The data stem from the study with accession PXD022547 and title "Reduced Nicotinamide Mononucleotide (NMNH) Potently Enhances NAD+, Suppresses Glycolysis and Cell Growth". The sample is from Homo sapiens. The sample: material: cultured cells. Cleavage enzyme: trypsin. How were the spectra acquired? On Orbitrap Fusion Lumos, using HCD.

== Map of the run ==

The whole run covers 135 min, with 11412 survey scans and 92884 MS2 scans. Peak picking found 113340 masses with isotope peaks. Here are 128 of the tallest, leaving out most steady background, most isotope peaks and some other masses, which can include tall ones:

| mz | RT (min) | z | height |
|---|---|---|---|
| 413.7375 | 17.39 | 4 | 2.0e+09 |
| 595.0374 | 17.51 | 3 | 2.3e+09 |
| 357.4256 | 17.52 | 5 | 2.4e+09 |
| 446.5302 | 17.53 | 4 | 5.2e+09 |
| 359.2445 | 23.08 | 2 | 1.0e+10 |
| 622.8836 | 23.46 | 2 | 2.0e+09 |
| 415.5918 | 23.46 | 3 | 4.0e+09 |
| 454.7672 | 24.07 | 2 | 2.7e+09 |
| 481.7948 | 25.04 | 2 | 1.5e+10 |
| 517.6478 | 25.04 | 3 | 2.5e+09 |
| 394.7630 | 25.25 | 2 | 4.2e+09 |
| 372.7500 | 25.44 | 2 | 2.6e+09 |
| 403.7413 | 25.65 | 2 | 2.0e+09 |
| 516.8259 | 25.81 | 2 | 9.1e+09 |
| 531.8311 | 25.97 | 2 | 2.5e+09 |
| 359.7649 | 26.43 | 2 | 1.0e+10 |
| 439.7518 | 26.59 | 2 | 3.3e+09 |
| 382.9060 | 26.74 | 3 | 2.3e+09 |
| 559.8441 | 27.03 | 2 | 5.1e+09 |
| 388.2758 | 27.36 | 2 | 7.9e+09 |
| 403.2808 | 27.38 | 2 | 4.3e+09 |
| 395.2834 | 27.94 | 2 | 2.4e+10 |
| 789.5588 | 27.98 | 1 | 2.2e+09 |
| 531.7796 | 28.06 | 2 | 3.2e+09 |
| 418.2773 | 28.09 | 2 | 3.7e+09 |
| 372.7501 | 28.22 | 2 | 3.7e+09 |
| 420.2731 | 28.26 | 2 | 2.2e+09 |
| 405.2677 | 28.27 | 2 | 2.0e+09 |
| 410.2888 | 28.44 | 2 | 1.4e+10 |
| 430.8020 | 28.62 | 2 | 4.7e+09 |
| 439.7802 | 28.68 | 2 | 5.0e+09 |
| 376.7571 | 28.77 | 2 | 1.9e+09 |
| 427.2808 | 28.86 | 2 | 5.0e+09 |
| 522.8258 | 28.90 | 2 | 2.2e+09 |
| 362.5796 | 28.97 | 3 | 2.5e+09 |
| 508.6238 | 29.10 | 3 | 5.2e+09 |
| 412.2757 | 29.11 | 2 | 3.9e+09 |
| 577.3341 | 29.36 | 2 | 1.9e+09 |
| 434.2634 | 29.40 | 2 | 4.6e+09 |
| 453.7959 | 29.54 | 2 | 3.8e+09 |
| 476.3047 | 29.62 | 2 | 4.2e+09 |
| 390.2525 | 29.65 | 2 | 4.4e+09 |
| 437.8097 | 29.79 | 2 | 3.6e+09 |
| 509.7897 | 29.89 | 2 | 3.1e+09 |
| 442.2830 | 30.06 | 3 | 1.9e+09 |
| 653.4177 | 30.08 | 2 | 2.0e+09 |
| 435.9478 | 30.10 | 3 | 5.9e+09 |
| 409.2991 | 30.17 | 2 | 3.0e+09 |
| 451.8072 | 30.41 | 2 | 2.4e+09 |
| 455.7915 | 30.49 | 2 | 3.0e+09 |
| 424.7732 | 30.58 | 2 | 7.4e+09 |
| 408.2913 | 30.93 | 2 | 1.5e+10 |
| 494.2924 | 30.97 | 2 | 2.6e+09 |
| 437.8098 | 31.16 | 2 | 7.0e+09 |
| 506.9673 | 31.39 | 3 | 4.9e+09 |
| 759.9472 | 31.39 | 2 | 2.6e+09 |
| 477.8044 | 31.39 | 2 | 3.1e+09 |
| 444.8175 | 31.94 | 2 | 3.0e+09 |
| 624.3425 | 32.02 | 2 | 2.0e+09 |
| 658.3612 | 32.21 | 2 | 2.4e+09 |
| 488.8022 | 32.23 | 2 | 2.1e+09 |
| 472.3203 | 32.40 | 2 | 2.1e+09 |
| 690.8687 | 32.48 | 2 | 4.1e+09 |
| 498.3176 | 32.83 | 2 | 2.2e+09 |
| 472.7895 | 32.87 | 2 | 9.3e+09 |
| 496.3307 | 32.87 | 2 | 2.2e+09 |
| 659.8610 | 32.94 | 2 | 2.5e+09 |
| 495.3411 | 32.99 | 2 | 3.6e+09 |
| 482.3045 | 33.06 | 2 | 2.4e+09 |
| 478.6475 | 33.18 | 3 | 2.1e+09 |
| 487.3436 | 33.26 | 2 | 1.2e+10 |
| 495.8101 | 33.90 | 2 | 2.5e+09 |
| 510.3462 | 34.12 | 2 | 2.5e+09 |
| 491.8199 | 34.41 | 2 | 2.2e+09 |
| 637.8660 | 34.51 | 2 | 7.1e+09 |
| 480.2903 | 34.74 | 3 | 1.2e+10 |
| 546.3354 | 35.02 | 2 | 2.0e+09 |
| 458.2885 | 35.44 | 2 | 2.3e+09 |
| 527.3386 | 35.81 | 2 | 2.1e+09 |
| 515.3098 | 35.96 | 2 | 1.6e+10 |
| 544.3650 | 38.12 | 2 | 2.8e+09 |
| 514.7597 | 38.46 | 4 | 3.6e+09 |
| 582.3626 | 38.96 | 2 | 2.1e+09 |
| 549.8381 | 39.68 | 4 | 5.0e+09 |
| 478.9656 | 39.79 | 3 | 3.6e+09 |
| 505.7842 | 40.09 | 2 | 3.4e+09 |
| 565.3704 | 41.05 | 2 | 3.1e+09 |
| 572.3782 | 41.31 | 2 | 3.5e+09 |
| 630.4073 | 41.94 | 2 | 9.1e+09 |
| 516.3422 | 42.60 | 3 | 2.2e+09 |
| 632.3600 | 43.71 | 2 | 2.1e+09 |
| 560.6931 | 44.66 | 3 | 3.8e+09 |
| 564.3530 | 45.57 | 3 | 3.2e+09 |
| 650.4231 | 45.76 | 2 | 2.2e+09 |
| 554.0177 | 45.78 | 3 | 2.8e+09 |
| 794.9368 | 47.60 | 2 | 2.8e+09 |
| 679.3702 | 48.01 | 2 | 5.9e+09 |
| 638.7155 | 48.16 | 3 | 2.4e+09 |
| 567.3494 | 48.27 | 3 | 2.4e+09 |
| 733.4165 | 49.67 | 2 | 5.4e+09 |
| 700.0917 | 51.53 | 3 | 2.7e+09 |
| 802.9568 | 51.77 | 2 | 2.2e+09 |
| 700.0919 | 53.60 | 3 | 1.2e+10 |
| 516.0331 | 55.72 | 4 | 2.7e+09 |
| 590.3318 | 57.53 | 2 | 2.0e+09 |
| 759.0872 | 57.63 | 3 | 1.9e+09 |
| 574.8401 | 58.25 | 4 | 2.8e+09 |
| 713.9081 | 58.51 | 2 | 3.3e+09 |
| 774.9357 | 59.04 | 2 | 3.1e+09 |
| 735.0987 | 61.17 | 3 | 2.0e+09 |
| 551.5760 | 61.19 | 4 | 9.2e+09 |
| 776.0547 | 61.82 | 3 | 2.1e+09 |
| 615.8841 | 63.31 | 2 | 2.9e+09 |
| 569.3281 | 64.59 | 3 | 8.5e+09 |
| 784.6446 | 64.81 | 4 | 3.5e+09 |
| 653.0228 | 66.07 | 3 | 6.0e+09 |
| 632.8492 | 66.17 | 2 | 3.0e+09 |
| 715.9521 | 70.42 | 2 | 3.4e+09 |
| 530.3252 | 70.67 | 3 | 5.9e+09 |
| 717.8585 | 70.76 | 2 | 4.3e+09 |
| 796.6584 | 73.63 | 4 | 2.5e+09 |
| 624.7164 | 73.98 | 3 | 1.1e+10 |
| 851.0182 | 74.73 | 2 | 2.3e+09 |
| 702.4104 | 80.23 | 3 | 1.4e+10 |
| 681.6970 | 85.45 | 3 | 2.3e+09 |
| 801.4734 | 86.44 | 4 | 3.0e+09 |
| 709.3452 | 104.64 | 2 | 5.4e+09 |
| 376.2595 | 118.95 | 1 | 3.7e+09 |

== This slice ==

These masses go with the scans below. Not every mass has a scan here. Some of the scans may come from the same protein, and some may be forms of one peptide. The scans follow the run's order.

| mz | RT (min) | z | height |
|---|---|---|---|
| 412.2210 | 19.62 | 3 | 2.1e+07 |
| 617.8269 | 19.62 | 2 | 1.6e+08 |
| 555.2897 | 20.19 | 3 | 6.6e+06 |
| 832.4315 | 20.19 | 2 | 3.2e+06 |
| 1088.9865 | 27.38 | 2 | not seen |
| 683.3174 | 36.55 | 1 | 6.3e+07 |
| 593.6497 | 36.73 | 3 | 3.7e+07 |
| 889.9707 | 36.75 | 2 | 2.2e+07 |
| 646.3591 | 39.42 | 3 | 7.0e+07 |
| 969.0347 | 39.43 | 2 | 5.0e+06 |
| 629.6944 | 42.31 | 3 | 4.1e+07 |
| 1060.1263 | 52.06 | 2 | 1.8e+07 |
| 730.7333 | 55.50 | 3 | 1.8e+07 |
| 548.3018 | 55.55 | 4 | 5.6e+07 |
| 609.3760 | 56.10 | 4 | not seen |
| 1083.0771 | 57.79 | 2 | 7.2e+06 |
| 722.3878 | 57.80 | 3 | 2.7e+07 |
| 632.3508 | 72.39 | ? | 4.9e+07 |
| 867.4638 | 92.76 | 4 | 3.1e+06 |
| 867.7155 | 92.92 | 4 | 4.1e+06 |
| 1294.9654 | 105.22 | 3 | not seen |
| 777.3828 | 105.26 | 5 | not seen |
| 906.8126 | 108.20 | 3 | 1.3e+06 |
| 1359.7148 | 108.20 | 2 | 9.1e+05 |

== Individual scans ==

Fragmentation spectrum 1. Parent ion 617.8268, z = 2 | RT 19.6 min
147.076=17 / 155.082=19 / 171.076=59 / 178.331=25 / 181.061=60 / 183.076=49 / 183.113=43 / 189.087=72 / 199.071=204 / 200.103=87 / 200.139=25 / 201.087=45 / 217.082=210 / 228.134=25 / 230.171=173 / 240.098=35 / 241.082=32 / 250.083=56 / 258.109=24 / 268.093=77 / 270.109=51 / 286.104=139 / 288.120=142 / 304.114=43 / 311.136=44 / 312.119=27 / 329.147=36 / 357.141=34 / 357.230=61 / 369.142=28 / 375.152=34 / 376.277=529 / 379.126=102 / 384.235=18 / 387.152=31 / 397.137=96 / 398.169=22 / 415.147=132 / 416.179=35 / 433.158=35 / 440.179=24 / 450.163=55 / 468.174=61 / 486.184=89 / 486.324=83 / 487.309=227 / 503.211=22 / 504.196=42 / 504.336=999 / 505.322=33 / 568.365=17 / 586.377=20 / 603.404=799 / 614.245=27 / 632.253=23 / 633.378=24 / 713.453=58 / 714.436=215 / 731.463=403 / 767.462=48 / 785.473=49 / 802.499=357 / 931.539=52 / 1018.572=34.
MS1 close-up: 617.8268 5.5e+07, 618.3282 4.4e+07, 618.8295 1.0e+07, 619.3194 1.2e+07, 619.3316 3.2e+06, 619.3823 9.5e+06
Interpretation: ESSEAQVQK(tmt), 99%
From: Protein PRRC2C (PRRC2C, Q9Y520)
Peak annotations: 183.076 = int. EA-H2O, 189.087 = a(2), 199.071 = b(2)-H2O, 200.103 = int. AQ, 200.139 = int. QV-CO, 201.087 = int. EA, 217.082 = b(2), 228.134 = int. QV, 230.171 = intact tag, 270.109 = int. SEA-H2O, 286.104 = b(3)-H2O, 288.120 = int. SEA, 304.114 = b(3), 311.136 = int. EAQ-H2O, 329.147 = int. EAQ, 375.152 = int. SSEA, 376.277 = y(1), 415.147 = b(4)-H2O, 416.179 = int. SEAQ, 433.158 = b(4), 486.184 = b(5)-H2O, 486.324 = y(2)-H2O, 487.309 = y(2)-NH3, 504.196 = b(5), 504.336 = y(2), 586.377 = y(3)-NH3, 603.404 = y(3), 614.245 = b(6)-H2O, 632.253 = b(6), 713.453 = y(4)-H2O, 714.436 = y(4)-NH3, 731.463 = y(4), 785.473 = y(5)-NH3, 802.499 = y(5), 931.539 = y(6), 1018.572 = y(7)

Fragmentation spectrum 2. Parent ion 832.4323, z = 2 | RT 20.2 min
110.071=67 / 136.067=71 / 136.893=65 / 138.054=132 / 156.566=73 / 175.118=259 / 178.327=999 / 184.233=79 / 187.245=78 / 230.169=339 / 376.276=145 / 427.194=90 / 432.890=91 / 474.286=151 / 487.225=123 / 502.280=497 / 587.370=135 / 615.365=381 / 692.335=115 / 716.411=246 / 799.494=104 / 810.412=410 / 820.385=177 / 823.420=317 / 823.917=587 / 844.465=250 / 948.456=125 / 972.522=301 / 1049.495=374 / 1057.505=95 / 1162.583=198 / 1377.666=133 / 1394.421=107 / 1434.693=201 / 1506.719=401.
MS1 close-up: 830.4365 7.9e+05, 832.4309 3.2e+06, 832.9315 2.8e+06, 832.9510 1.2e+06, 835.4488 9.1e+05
Interpretation: (tmt)-GSQITQQSTNQSR, 99%
From: Cyclin-dependent kinase 9 (CDK9, P50750)
Peak annotations: 175.118 = y(1), 230.169 = intact tag, 474.286 = a(3), 487.225 = y(4)-NH3, 502.280 = b(3), 587.370 = a(4), 615.365 = b(4), 692.335 = y(6), 716.411 = b(5), 820.385 = y(7), 823.420 = precursor-H2O^2+, 823.917 = precursor-NH3^2+, 844.465 = b(6), 948.456 = y(8), 972.522 = b(7), 1049.495 = y(9), 1162.583 = y(10), 1377.666 = y(12)

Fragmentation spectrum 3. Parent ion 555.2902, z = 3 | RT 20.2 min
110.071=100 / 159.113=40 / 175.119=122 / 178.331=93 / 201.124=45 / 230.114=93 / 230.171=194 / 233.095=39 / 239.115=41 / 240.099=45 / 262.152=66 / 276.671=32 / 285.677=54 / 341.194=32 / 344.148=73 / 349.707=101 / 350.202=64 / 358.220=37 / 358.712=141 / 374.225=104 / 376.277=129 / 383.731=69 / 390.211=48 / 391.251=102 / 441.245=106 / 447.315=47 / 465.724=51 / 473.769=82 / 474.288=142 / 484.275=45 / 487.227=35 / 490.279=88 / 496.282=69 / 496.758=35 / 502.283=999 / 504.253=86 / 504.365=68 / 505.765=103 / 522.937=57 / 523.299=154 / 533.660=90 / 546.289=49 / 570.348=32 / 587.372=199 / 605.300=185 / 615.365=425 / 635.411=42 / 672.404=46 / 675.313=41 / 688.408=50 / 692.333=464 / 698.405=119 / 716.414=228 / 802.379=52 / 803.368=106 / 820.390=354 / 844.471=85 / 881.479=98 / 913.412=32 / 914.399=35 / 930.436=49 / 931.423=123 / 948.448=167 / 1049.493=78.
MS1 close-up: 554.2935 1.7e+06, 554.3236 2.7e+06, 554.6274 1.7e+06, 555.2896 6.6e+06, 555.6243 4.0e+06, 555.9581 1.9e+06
The same neutral mass as scan 2, at another charge and at about the same time. Shared peaks include that scan's b(4), b(5), b(6), y(1), y(6), y(7), y(8) and y(9).
Interpretation: (tmt)-GSQITQQSTNQSR, 99%
From: Cyclin-dependent kinase 9 (CDK9, P50750)
Peak annotations: 175.119 = y(1), 230.114 = int. TQ, 230.171 = intact tag, 262.152 = y(2), 374.225 = b(2), 390.211 = y(3), 465.724 = y(8)-H2O^2+, 474.288 = a(3), 484.275 = b(3)-H2O, 487.227 = y(4)-NH3, 502.283 = b(3), 504.253 = y(4), 587.372 = a(4), 605.300 = y(5), 615.365 = b(4), 675.313 = y(6)-NH3, 692.333 = y(6), 698.405 = b(5)-H2O, 716.414 = b(5), 802.379 = y(7)-H2O, 803.368 = y(7)-NH3, 820.390 = y(7), 844.471 = b(6), 930.436 = y(8)-H2O, 931.423 = y(8)-NH3, 948.448 = y(8), 1049.493 = y(9)

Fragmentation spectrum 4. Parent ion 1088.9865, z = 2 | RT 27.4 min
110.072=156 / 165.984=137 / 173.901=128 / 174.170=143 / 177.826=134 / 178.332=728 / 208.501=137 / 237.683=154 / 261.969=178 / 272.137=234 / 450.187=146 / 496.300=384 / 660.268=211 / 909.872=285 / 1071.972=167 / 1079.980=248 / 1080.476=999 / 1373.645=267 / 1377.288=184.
Interpretation: RDQMEGSPNSSESFEHIAR, 90%
From: Protein PRRC2C (PRRC2C, Q9Y520)
Peak annotations: 110.072 = Imm-H, 272.137 = b(2), 496.300 = y(4), 909.872 = b(16)^2+, 1079.980 = precursor-H2O^2+, 1080.476 = precursor-NH3^2+, 1373.645 = y(12)

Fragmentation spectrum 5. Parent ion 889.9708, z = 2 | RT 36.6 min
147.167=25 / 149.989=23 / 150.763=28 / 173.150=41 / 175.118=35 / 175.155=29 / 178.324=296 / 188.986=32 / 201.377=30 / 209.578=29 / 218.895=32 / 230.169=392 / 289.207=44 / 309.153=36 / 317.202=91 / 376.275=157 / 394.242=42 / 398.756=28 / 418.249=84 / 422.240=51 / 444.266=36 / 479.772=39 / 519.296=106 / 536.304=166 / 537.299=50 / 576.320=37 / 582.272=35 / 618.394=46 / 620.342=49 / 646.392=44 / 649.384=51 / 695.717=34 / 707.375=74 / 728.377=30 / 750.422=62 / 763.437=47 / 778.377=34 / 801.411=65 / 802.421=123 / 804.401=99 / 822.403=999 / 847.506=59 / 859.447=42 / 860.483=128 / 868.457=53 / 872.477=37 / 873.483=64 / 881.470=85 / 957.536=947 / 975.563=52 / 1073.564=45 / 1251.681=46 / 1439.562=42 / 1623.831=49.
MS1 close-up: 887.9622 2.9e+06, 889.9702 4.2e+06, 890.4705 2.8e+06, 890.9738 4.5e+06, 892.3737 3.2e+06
Interpretation: (tmt)-STTTSDPPNIC(cam)K(tmt), 99%
From: Protein PRRC2C (PRRC2C, Q9Y520)
Peak annotations: 230.169 = intact tag, 289.207 = a(1), 309.153 = int. PPN, 317.202 = b(1), 376.275 = y(1), 418.249 = b(2), 422.240 = int. PPNI, 519.296 = b(3), 536.304 = y(2), 582.272 = int. PPNIC(cam), 620.342 = b(4), 649.384 = y(3), 707.375 = b(5), 763.437 = y(4), 822.403 = b(6), 860.483 = y(5), 957.536 = y(6)

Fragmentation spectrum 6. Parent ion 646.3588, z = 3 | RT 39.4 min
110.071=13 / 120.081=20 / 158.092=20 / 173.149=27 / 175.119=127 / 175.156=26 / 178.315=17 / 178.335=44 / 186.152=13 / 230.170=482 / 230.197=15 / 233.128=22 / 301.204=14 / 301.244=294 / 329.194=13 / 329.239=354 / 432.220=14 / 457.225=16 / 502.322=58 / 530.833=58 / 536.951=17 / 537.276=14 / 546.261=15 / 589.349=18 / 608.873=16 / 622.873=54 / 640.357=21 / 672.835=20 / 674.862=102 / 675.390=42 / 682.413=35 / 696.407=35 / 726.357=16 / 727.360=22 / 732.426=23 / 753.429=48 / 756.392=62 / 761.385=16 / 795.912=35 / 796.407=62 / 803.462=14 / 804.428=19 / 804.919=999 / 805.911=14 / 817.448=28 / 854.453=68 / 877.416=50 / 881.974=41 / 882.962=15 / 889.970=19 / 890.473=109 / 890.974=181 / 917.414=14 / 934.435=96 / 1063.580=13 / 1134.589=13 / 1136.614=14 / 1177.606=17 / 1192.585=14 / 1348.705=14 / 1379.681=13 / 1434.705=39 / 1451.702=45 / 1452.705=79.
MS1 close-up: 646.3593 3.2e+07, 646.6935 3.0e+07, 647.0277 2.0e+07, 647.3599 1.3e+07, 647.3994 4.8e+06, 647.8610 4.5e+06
Interpretation: (tmt)-VPYGK(tmt)GPSFNQER, 99%
From: Protein PRRC2C (PRRC2C, Q9Y520)
Peak annotations: 120.081 = Imm-F, 158.092 = y(1)-NH3, 175.119 = y(1), 230.170 = intact tag, 301.244 = a(1), 329.239 = b(1), 432.220 = y(3), 502.322 = b(5)^2+, 530.833 = b(6)^2+, 536.951 = y(12)^3+, 546.261 = y(4), 589.349 = b(3), 622.873 = b(8)^2+, 640.357 = precursor-H2O^3+, 674.862 = y(10)^2+, 696.407 = b(9)^2+, 732.426 = int. PYGK(tmt)G, 753.429 = b(10)^2+, 756.392 = y(11)^2+, 795.912 = y(12)-H2O^2+, 796.407 = y(12)-NH3^2+, 804.919 = y(12)^2+, 877.416 = y(7), 881.974 = b(12)^2+, 917.414 = y(8)-NH3, 934.435 = y(8), 1348.705 = y(10)

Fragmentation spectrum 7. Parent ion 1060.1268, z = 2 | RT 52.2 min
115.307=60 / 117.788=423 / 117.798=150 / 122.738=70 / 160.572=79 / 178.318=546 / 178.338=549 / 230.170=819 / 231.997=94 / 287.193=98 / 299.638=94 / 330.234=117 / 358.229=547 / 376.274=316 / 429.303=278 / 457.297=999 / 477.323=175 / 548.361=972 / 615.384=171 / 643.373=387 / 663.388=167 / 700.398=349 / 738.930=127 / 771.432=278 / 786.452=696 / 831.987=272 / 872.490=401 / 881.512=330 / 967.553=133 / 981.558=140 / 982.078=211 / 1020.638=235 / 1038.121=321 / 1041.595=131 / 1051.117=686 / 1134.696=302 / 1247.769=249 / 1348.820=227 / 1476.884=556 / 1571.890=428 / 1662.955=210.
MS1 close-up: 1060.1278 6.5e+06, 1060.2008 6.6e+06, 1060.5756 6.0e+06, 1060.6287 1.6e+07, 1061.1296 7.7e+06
Interpretation: (tmt)-GAVWGATLNK(tmt)DATK(tmt), 99%
From: Serine-threonine kinase receptor-associated protein (STRAP, Q9Y3F4)
Peak annotations: 230.170 = intact tag, 287.193 = b(1), 330.234 = a(2), 358.229 = b(2), 376.274 = y(1), 429.303 = a(3), 457.297 = b(3), 477.323 = y(2), 548.361 = y(3), 615.384 = y(7)-H2O^2+, 643.373 = b(4), 663.388 = y(4), 700.398 = b(5), 738.930 = y(10)^2+, 771.432 = b(6), 786.452 = b(11)^2+, 831.987 = y(11)^2+, 872.490 = b(7), 881.512 = y(12)^2+, 967.553 = b(8)-H2O, 1020.638 = y(5), 1051.117 = precursor-H2O^2+, 1134.696 = y(6), 1247.769 = y(7), 1348.820 = y(8), 1476.884 = y(10), 1571.890 = b(11), 1662.955 = y(11)

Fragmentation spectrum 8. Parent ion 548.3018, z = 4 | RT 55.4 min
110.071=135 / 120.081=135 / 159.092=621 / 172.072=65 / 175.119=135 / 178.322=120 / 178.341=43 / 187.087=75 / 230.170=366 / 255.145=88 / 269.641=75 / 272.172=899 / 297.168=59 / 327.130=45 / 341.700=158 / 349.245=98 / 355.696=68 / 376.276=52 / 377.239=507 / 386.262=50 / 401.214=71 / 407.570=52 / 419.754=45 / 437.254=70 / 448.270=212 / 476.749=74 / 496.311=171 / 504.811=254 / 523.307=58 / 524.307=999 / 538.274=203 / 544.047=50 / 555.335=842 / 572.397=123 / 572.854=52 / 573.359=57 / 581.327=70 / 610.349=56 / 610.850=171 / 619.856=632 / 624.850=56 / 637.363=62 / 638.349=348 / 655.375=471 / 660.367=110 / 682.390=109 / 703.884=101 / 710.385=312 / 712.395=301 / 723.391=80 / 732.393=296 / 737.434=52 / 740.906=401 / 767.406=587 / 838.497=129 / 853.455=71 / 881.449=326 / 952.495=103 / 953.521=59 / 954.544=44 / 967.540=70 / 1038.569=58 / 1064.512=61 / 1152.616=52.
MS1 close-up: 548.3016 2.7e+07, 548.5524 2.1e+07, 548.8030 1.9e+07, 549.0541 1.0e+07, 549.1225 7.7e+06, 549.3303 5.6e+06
Interpretation: (tmt)-FFWGNAETLK(tmt)HEPR, 99%
From: Nardilysin (NRDC, O43847)
Peak annotations: 110.071 = Imm-H, 120.081 = Imm-F, 159.092 = Imm-W, 172.072 = int. GN, 175.119 = y(1), 230.170 = intact tag, 255.145 = y(2)-NH3, 269.641 = y(4)^2+, 272.172 = y(2), 349.245 = a(1), 377.239 = b(1), 401.214 = y(3), 437.254 = y(9)^3+, 448.270 = y(5)^2+, 496.311 = a(2), 504.811 = y(6)^2+, 524.307 = b(2), 538.274 = y(4), 544.047 = precursor-NH3^4+, 555.335 = y(7)^2+, 572.397 = int. TLK(tmt), 610.850 = y(8)-H2O^2+, 619.856 = y(8)^2+, 655.375 = y(9)^2+, 682.390 = a(3), 703.884 = y(10)-NH3^2+, 710.385 = b(3), 712.395 = y(10)^2+, 732.393 = y(11)-NH3^2+, 740.906 = y(11)^2+, 767.406 = b(4), 853.455 = a(5), 881.449 = b(5), 952.495 = b(6), 1064.512 = b(7)-NH3

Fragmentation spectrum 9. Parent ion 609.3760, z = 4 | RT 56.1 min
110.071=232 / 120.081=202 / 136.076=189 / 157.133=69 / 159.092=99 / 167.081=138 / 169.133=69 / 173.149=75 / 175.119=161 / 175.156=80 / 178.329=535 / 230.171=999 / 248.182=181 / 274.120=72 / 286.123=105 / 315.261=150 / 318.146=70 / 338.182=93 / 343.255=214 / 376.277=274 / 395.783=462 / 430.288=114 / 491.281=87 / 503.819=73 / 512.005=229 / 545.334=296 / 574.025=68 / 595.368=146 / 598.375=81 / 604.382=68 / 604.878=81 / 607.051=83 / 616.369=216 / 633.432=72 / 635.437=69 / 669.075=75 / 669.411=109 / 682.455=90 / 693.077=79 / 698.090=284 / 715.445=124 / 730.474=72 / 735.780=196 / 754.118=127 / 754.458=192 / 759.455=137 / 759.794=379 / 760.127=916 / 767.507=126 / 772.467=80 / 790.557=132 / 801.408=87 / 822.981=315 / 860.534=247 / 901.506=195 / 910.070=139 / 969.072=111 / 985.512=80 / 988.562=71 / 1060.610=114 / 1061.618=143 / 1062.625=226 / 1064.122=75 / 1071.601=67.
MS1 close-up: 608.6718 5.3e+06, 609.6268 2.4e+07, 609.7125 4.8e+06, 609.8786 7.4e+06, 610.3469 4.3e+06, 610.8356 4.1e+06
Interpretation: (tmt)-ISWVGEAVK(tmt)TDGK(tmt)K(tmt), 99%
From: DNA (cytosine-5)-methyltransferase 1 (DNMT1, P26358)
Peak annotations: 159.092 = Imm-W, 230.171 = intact tag, 315.261 = a(1), 343.255 = b(1), 376.277 = y(1), 395.783 = y(3)^2+, 430.288 = b(2), 503.819 = y(5)^2+, 512.005 = y(8)^3+, 574.025 = y(10)^3+, 604.878 = precursor-H2O^4+, 607.051 = y(11)^3+, 616.369 = b(3), 669.075 = y(12)^3+, 669.411 = y(12)^3+ isotope, 682.455 = y(6)^2+, 698.090 = y(13)^3+, 715.445 = b(4), 754.458 = b(5)-H2O, 767.507 = y(8)^2+, 772.467 = b(5), 790.557 = y(3), 822.981 = b(11)^2+, 860.534 = y(10)^2+, 901.506 = b(6), 910.070 = y(11)^2+, 1071.601 = b(8)

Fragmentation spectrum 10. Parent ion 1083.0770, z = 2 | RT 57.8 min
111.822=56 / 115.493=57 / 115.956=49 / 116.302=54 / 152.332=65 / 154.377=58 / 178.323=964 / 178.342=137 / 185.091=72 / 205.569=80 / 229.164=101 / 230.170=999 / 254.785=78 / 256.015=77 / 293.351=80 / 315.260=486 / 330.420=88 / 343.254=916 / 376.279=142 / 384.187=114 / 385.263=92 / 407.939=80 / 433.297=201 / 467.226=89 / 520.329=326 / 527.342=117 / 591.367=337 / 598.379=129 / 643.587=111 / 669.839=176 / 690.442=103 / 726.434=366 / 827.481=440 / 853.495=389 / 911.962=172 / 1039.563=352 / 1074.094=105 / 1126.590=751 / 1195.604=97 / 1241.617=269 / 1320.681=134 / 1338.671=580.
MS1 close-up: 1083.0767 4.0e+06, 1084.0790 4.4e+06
Interpretation: (tmt)-LPSAQTPN(deam)GTDYVASGK(tmt), 99%
From: Protein PRRC2C (PRRC2C, Q9Y520)
Peak annotations: 185.091 = int. PS, 230.170 = intact tag, 315.260 = a(1), 343.254 = b(1), 376.279 = y(1), 384.187 = int. PSAQ, 433.297 = y(2), 520.329 = y(3), 527.342 = b(3), 591.367 = y(4), 598.379 = b(4), 669.839 = y(11)^2+, 690.442 = y(5), 726.434 = b(5), 827.481 = b(6), 853.495 = y(6), 911.962 = y(16)^2+, 1039.563 = b(8), 1126.590 = y(9), 1241.617 = y(10), 1338.671 = y(11)

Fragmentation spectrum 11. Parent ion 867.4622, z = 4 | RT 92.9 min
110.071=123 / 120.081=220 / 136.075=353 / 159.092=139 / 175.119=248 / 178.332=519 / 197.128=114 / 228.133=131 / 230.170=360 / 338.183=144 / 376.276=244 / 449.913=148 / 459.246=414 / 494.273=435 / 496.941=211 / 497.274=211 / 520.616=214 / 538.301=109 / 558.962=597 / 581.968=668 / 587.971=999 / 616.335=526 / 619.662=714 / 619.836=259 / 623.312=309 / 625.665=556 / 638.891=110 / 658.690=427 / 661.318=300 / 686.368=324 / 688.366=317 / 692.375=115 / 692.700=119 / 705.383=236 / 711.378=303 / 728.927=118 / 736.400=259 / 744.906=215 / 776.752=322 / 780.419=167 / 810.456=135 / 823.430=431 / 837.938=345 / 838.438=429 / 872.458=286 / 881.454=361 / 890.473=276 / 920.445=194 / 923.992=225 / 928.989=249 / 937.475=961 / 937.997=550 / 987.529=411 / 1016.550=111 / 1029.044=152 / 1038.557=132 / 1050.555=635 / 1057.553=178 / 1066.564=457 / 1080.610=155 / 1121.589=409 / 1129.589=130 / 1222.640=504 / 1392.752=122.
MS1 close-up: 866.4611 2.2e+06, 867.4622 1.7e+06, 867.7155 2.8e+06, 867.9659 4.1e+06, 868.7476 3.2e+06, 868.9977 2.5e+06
Interpretation: (tmt)-AMNDGK(tmt)YHLADSLVTGITALNSIEGVYR, 99%
From: Anaphase-promoting complex subunit 5 (ANAPC5, Q9UJX4)
Peak annotations: 110.071 = Imm-H, 136.075 = Imm-Y, 175.119 = y(1), 228.133 = int. LN, 230.170 = intact tag, 338.183 = y(2), 459.246 = b(8)^3+, 494.273 = y(4), 496.941 = b(9)^3+, 497.274 = b(9)^3+ isotope, 520.616 = b(10)^3+, 538.301 = b(6)^2+, 558.962 = b(11)^3+, 587.971 = b(12)^3+, 619.836 = b(7)^2+, 623.312 = y(5), 625.665 = b(13)^3+, 658.690 = b(14)^3+, 661.318 = b(4), 688.366 = b(8)^2+, 692.375 = b(15)^3+, 711.378 = b(16)^3+, 736.400 = y(6), 744.906 = b(9)^2+, 780.419 = b(10)^2+, 823.430 = y(7), 837.938 = b(11)^2+, 838.438 = b(11)^2+ isotope, 872.458 = b(12)-H2O^2+, 881.454 = b(12)^2+, 920.445 = y(8)-NH3, 928.989 = b(13)-H2O^2+, 937.475 = y(8), 937.997 = b(13)^2+, 987.529 = b(14)^2+, 1029.044 = b(15)-H2O^2+, 1050.555 = y(9), 1057.553 = b(16)-H2O^2+, 1066.564 = b(16)^2+, 1121.589 = y(10), 1222.640 = y(11), 1392.752 = y(13)

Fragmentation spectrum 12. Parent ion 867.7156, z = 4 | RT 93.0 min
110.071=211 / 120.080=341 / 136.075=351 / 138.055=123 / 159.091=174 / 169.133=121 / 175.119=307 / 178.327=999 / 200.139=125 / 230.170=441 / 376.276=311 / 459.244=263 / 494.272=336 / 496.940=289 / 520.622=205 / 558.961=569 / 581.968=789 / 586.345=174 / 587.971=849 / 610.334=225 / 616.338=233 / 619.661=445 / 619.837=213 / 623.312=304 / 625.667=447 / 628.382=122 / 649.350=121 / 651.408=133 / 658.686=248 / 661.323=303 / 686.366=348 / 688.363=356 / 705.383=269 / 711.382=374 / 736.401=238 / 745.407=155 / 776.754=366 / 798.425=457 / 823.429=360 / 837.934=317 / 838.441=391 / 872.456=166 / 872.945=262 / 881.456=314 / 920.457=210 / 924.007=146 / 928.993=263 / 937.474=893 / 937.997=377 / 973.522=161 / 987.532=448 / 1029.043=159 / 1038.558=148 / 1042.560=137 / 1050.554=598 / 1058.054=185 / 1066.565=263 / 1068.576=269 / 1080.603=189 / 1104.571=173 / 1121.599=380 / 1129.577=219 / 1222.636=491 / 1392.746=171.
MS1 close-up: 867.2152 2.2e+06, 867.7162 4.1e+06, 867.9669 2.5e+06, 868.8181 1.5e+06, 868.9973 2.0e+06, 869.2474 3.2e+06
Interpretation: (tmt)-AMNDGK(tmt)YHLADSLVTGITALNSIEGVYR picked at isotope +1, 99%
From: Anaphase-promoting complex subunit 5 (ANAPC5, Q9UJX4)
Peak annotations: 110.071 = Imm-H, 136.075 = Imm-Y, 175.119 = y(1), 230.170 = intact tag, 459.244 = b(8)^3+, 494.272 = y(4), 496.940 = b(9)^3+, 520.622 = b(10)^3+, 558.961 = b(11)^3+, 587.971 = b(12)^3+, 619.837 = b(7)^2+, 623.312 = y(5), 625.667 = b(13)^3+, 658.686 = b(14)^3+, 661.323 = b(4), 688.363 = b(8)^2+, 711.382 = b(16)^3+, 736.401 = y(6), 823.429 = y(7), 837.934 = b(11)^2+, 838.441 = b(11)^2+ isotope, 872.456 = b(12)-H2O^2+, 872.945 = b(12)-NH3^2+, 881.456 = b(12)^2+, 920.457 = y(8)-NH3, 928.993 = b(13)-H2O^2+, 937.474 = y(8), 937.997 = b(13)^2+, 987.532 = b(14)^2+, 1029.043 = b(15)-H2O^2+, 1050.554 = y(9), 1058.054 = b(16)-NH3^2+, 1066.565 = b(16)^2+, 1104.571 = y(10)-NH3, 1121.599 = y(10), 1222.636 = y(11), 1392.746 = y(13)

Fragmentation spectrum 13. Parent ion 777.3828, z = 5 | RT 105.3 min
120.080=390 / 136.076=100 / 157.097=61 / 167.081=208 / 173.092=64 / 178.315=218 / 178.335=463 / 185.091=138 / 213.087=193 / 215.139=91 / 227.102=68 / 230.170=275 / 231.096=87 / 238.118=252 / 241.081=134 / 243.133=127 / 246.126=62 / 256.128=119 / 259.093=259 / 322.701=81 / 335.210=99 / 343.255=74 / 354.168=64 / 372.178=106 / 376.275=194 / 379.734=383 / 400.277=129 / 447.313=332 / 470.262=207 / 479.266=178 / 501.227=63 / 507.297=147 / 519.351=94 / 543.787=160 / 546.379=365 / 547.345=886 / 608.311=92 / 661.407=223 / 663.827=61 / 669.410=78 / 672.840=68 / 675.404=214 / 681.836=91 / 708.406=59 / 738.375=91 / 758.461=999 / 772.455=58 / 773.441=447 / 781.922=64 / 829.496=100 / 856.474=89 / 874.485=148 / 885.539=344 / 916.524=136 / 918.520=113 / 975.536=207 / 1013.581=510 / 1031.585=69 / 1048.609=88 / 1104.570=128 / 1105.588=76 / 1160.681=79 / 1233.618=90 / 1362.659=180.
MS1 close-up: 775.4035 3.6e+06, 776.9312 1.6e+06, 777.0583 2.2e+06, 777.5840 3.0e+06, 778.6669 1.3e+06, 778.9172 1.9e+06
Interpretation: (tmt)-IGFPETTEEELEEIASENSDC(cam)IFPSAPDVK(tmt)A, 99%
From: Serine-threonine kinase receptor-associated protein (STRAP, Q9Y3F4)
Peak annotations: 120.080 = Imm-F, 157.097 = int. PS-CO, 167.081 = int. PS-H2O, 185.091 = int. PS, 213.087 = int. PD, 215.139 = int. EL-CO, 227.102 = int. PE, 230.170 = intact tag, 231.096 = int. ET, 238.118 = int. PSA-H2O, 241.081 = int. EE-H2O, 243.133 = int. EL, 256.128 = int. PSA, 259.093 = int. EE, 343.255 = b(1), 354.168 = int. EEL-H2O, 372.178 = int. EEL, 379.734 = y(5)^2+, 400.277 = b(2), 447.313 = y(2), 507.297 = y(8)^2+, 519.351 = a(3), 546.379 = y(3), 547.345 = b(3), 661.407 = y(4), 669.410 = int. PDVK(tmt), 758.461 = y(5), 773.441 = b(5), 829.496 = y(6), 856.474 = b(6)-H2O, 874.485 = b(6), 916.524 = y(7), 975.536 = b(7), 1013.581 = y(8), 1104.570 = b(8), 1233.618 = b(9), 1362.659 = b(10)

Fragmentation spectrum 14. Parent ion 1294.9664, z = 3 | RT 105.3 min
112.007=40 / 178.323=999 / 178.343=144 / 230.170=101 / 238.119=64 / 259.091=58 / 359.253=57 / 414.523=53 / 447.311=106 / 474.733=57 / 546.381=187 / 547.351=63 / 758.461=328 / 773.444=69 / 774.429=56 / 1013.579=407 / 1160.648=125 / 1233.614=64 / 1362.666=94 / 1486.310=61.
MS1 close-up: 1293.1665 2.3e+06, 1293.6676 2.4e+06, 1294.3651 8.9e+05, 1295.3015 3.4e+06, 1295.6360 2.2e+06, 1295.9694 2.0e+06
Same neutral mass as scan 13, in a different charge state and at about the same time. Shared peaks include that scan's b(3), b(5), b(9), b(10), y(2), y(3), y(5) and y(8).
Interpretation: (tmt)-IGFPETTEEELEEIASENSDC(cam)IFPSAPDVK(tmt)A, 90%
From: Serine-threonine kinase receptor-associated protein (STRAP, Q9Y3F4)
Peak annotations: 230.170 = intact tag, 259.091 = int. EE, 447.311 = y(2), 546.381 = y(3), 547.351 = b(3), 758.461 = y(5), 773.444 = b(5), 1013.579 = y(8), 1160.648 = y(9), 1233.614 = b(9), 1362.666 = b(10)

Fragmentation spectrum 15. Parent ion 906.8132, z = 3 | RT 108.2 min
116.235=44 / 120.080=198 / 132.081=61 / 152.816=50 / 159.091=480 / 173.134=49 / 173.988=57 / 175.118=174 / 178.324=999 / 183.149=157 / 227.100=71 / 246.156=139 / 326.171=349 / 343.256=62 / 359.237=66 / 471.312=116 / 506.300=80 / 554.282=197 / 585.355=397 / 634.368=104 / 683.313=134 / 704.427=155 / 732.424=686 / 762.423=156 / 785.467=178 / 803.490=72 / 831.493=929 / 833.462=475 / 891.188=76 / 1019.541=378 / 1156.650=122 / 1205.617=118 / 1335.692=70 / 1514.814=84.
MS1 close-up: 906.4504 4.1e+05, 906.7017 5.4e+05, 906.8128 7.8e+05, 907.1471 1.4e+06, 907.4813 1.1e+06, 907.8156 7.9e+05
Interpretation: (tmt)-LQNFVPIDLDEWWAQQFLAR, 99%
From: MAPK regulated corepressor interacting protein 2 (MCRIP2, Q9BUT9)
Peak annotations: 120.080 = Imm-F, 159.091 = Imm-W, 175.118 = y(1), 246.156 = y(2), 326.171 = int. PID, 343.256 = b(1), 359.237 = y(3), 471.312 = b(2), 554.282 = int. PIDLD, 585.355 = b(3), 634.368 = y(5), 704.427 = a(4), 732.424 = b(4), 762.423 = y(6), 831.493 = b(5), 833.462 = y(7), 1019.541 = y(8), 1156.650 = b(8), 1205.617 = y(9)

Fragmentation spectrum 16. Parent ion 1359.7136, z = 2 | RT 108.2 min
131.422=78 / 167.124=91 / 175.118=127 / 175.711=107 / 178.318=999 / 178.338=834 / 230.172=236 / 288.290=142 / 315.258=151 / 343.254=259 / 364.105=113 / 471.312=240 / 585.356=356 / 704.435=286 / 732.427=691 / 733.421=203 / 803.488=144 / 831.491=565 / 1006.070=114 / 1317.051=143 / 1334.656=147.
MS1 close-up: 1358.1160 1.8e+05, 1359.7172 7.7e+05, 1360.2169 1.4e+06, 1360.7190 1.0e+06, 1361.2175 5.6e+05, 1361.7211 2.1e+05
Same neutral mass as scan 15, at another charge and at about the same time. Shared peaks include that scan's b(1), b(2), b(3), b(4), b(5) and y(1).
Interpretation: (tmt)-LQNFVPIDLDEWWAQQFLAR, 90%
From: MAPK regulated corepressor interacting protein 2 (MCRIP2, Q9BUT9)
Peak annotations: 175.118 = y(1), 230.172 = intact tag, 315.258 = a(1), 343.254 = b(1), 471.312 = b(2), 585.356 = b(3), 732.427 = b(4), 831.491 = b(5), 1334.656 = y(10)

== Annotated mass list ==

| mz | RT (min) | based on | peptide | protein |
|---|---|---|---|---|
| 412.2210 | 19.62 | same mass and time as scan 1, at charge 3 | ESSEAQVQK(tmt) | PRRC2C |
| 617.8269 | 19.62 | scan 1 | ESSEAQVQK(tmt) | PRRC2C |
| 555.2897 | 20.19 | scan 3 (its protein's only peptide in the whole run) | (tmt)-GSQITQQSTNQSR | CDK9 (rests on one peptide) |
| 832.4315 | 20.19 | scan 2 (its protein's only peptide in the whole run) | (tmt)-GSQITQQSTNQSR | CDK9 (rests on one peptide) |
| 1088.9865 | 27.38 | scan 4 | RDQMEGSPNSSESFEHIAR | PRRC2C |
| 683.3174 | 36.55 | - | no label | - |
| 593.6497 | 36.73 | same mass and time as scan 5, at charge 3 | (tmt)-STTTSDPPNIC(cam)K(tmt) | PRRC2C |
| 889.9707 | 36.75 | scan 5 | (tmt)-STTTSDPPNIC(cam)K(tmt) | PRRC2C |
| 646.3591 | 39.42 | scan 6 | (tmt)-VPYGK(tmt)GPSFNQER | PRRC2C |
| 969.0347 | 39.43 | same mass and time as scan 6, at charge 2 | (tmt)-VPYGK(tmt)GPSFNQER | PRRC2C |
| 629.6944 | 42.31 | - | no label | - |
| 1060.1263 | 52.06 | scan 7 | (tmt)-GAVWGATLNK(tmt)DATK(tmt) | STRAP |
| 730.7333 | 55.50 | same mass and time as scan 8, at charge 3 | (tmt)-FFWGNAETLK(tmt)HEPR | NRDC |
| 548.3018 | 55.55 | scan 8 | (tmt)-FFWGNAETLK(tmt)HEPR | NRDC |
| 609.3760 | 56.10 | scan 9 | (tmt)-ISWVGEAVK(tmt)TDGK(tmt)K(tmt) | DNMT1 |
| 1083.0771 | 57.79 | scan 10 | (tmt)-LPSAQTPN(deam)GTDYVASGK(tmt) | PRRC2C |
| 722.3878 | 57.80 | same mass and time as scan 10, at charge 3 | (tmt)-LPSAQTPN(deam)GTDYVASGK(tmt) | PRRC2C |
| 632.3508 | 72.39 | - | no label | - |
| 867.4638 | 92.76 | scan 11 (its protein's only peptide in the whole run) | (tmt)-AMNDGK(tmt)YHLADSLVTGITALNSIEGVYR | ANAPC5 (rests on one peptide) |
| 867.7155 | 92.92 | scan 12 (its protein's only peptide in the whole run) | (tmt)-AMNDGK(tmt)YHLADSLVTGITALNSIEGVYR picked at isotope +1 | ANAPC5 (rests on one peptide) |
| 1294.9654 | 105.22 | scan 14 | (tmt)-IGFPETTEEELEEIASENSDC(cam)IFPSAPDVK(tmt)A | STRAP |
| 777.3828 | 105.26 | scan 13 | (tmt)-IGFPETTEEELEEIASENSDC(cam)IFPSAPDVK(tmt)A | STRAP |
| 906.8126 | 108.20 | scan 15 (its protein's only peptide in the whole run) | (tmt)-LQNFVPIDLDEWWAQQFLAR | MCRIP2 (rests on one peptide) |
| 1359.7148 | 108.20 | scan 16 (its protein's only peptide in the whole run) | (tmt)-LQNFVPIDLDEWWAQQFLAR | MCRIP2 (rests on one peptide) |

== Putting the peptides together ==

- Scans 1, 4, 5, 6 and 10: 5 peptides of Protein PRRC2C (PRRC2C, Q9Y520). These scans cover residues 388-400, 773-791, 865-873, 1960-1976 and 2330-2341 of its 2896 residues.
- Scans 7, 13 and 14: 2 peptides of Serine-threonine kinase receptor-associated protein (STRAP, Q9Y3F4). These scans cover residues 60-73 and 320-350 of its 350 residues.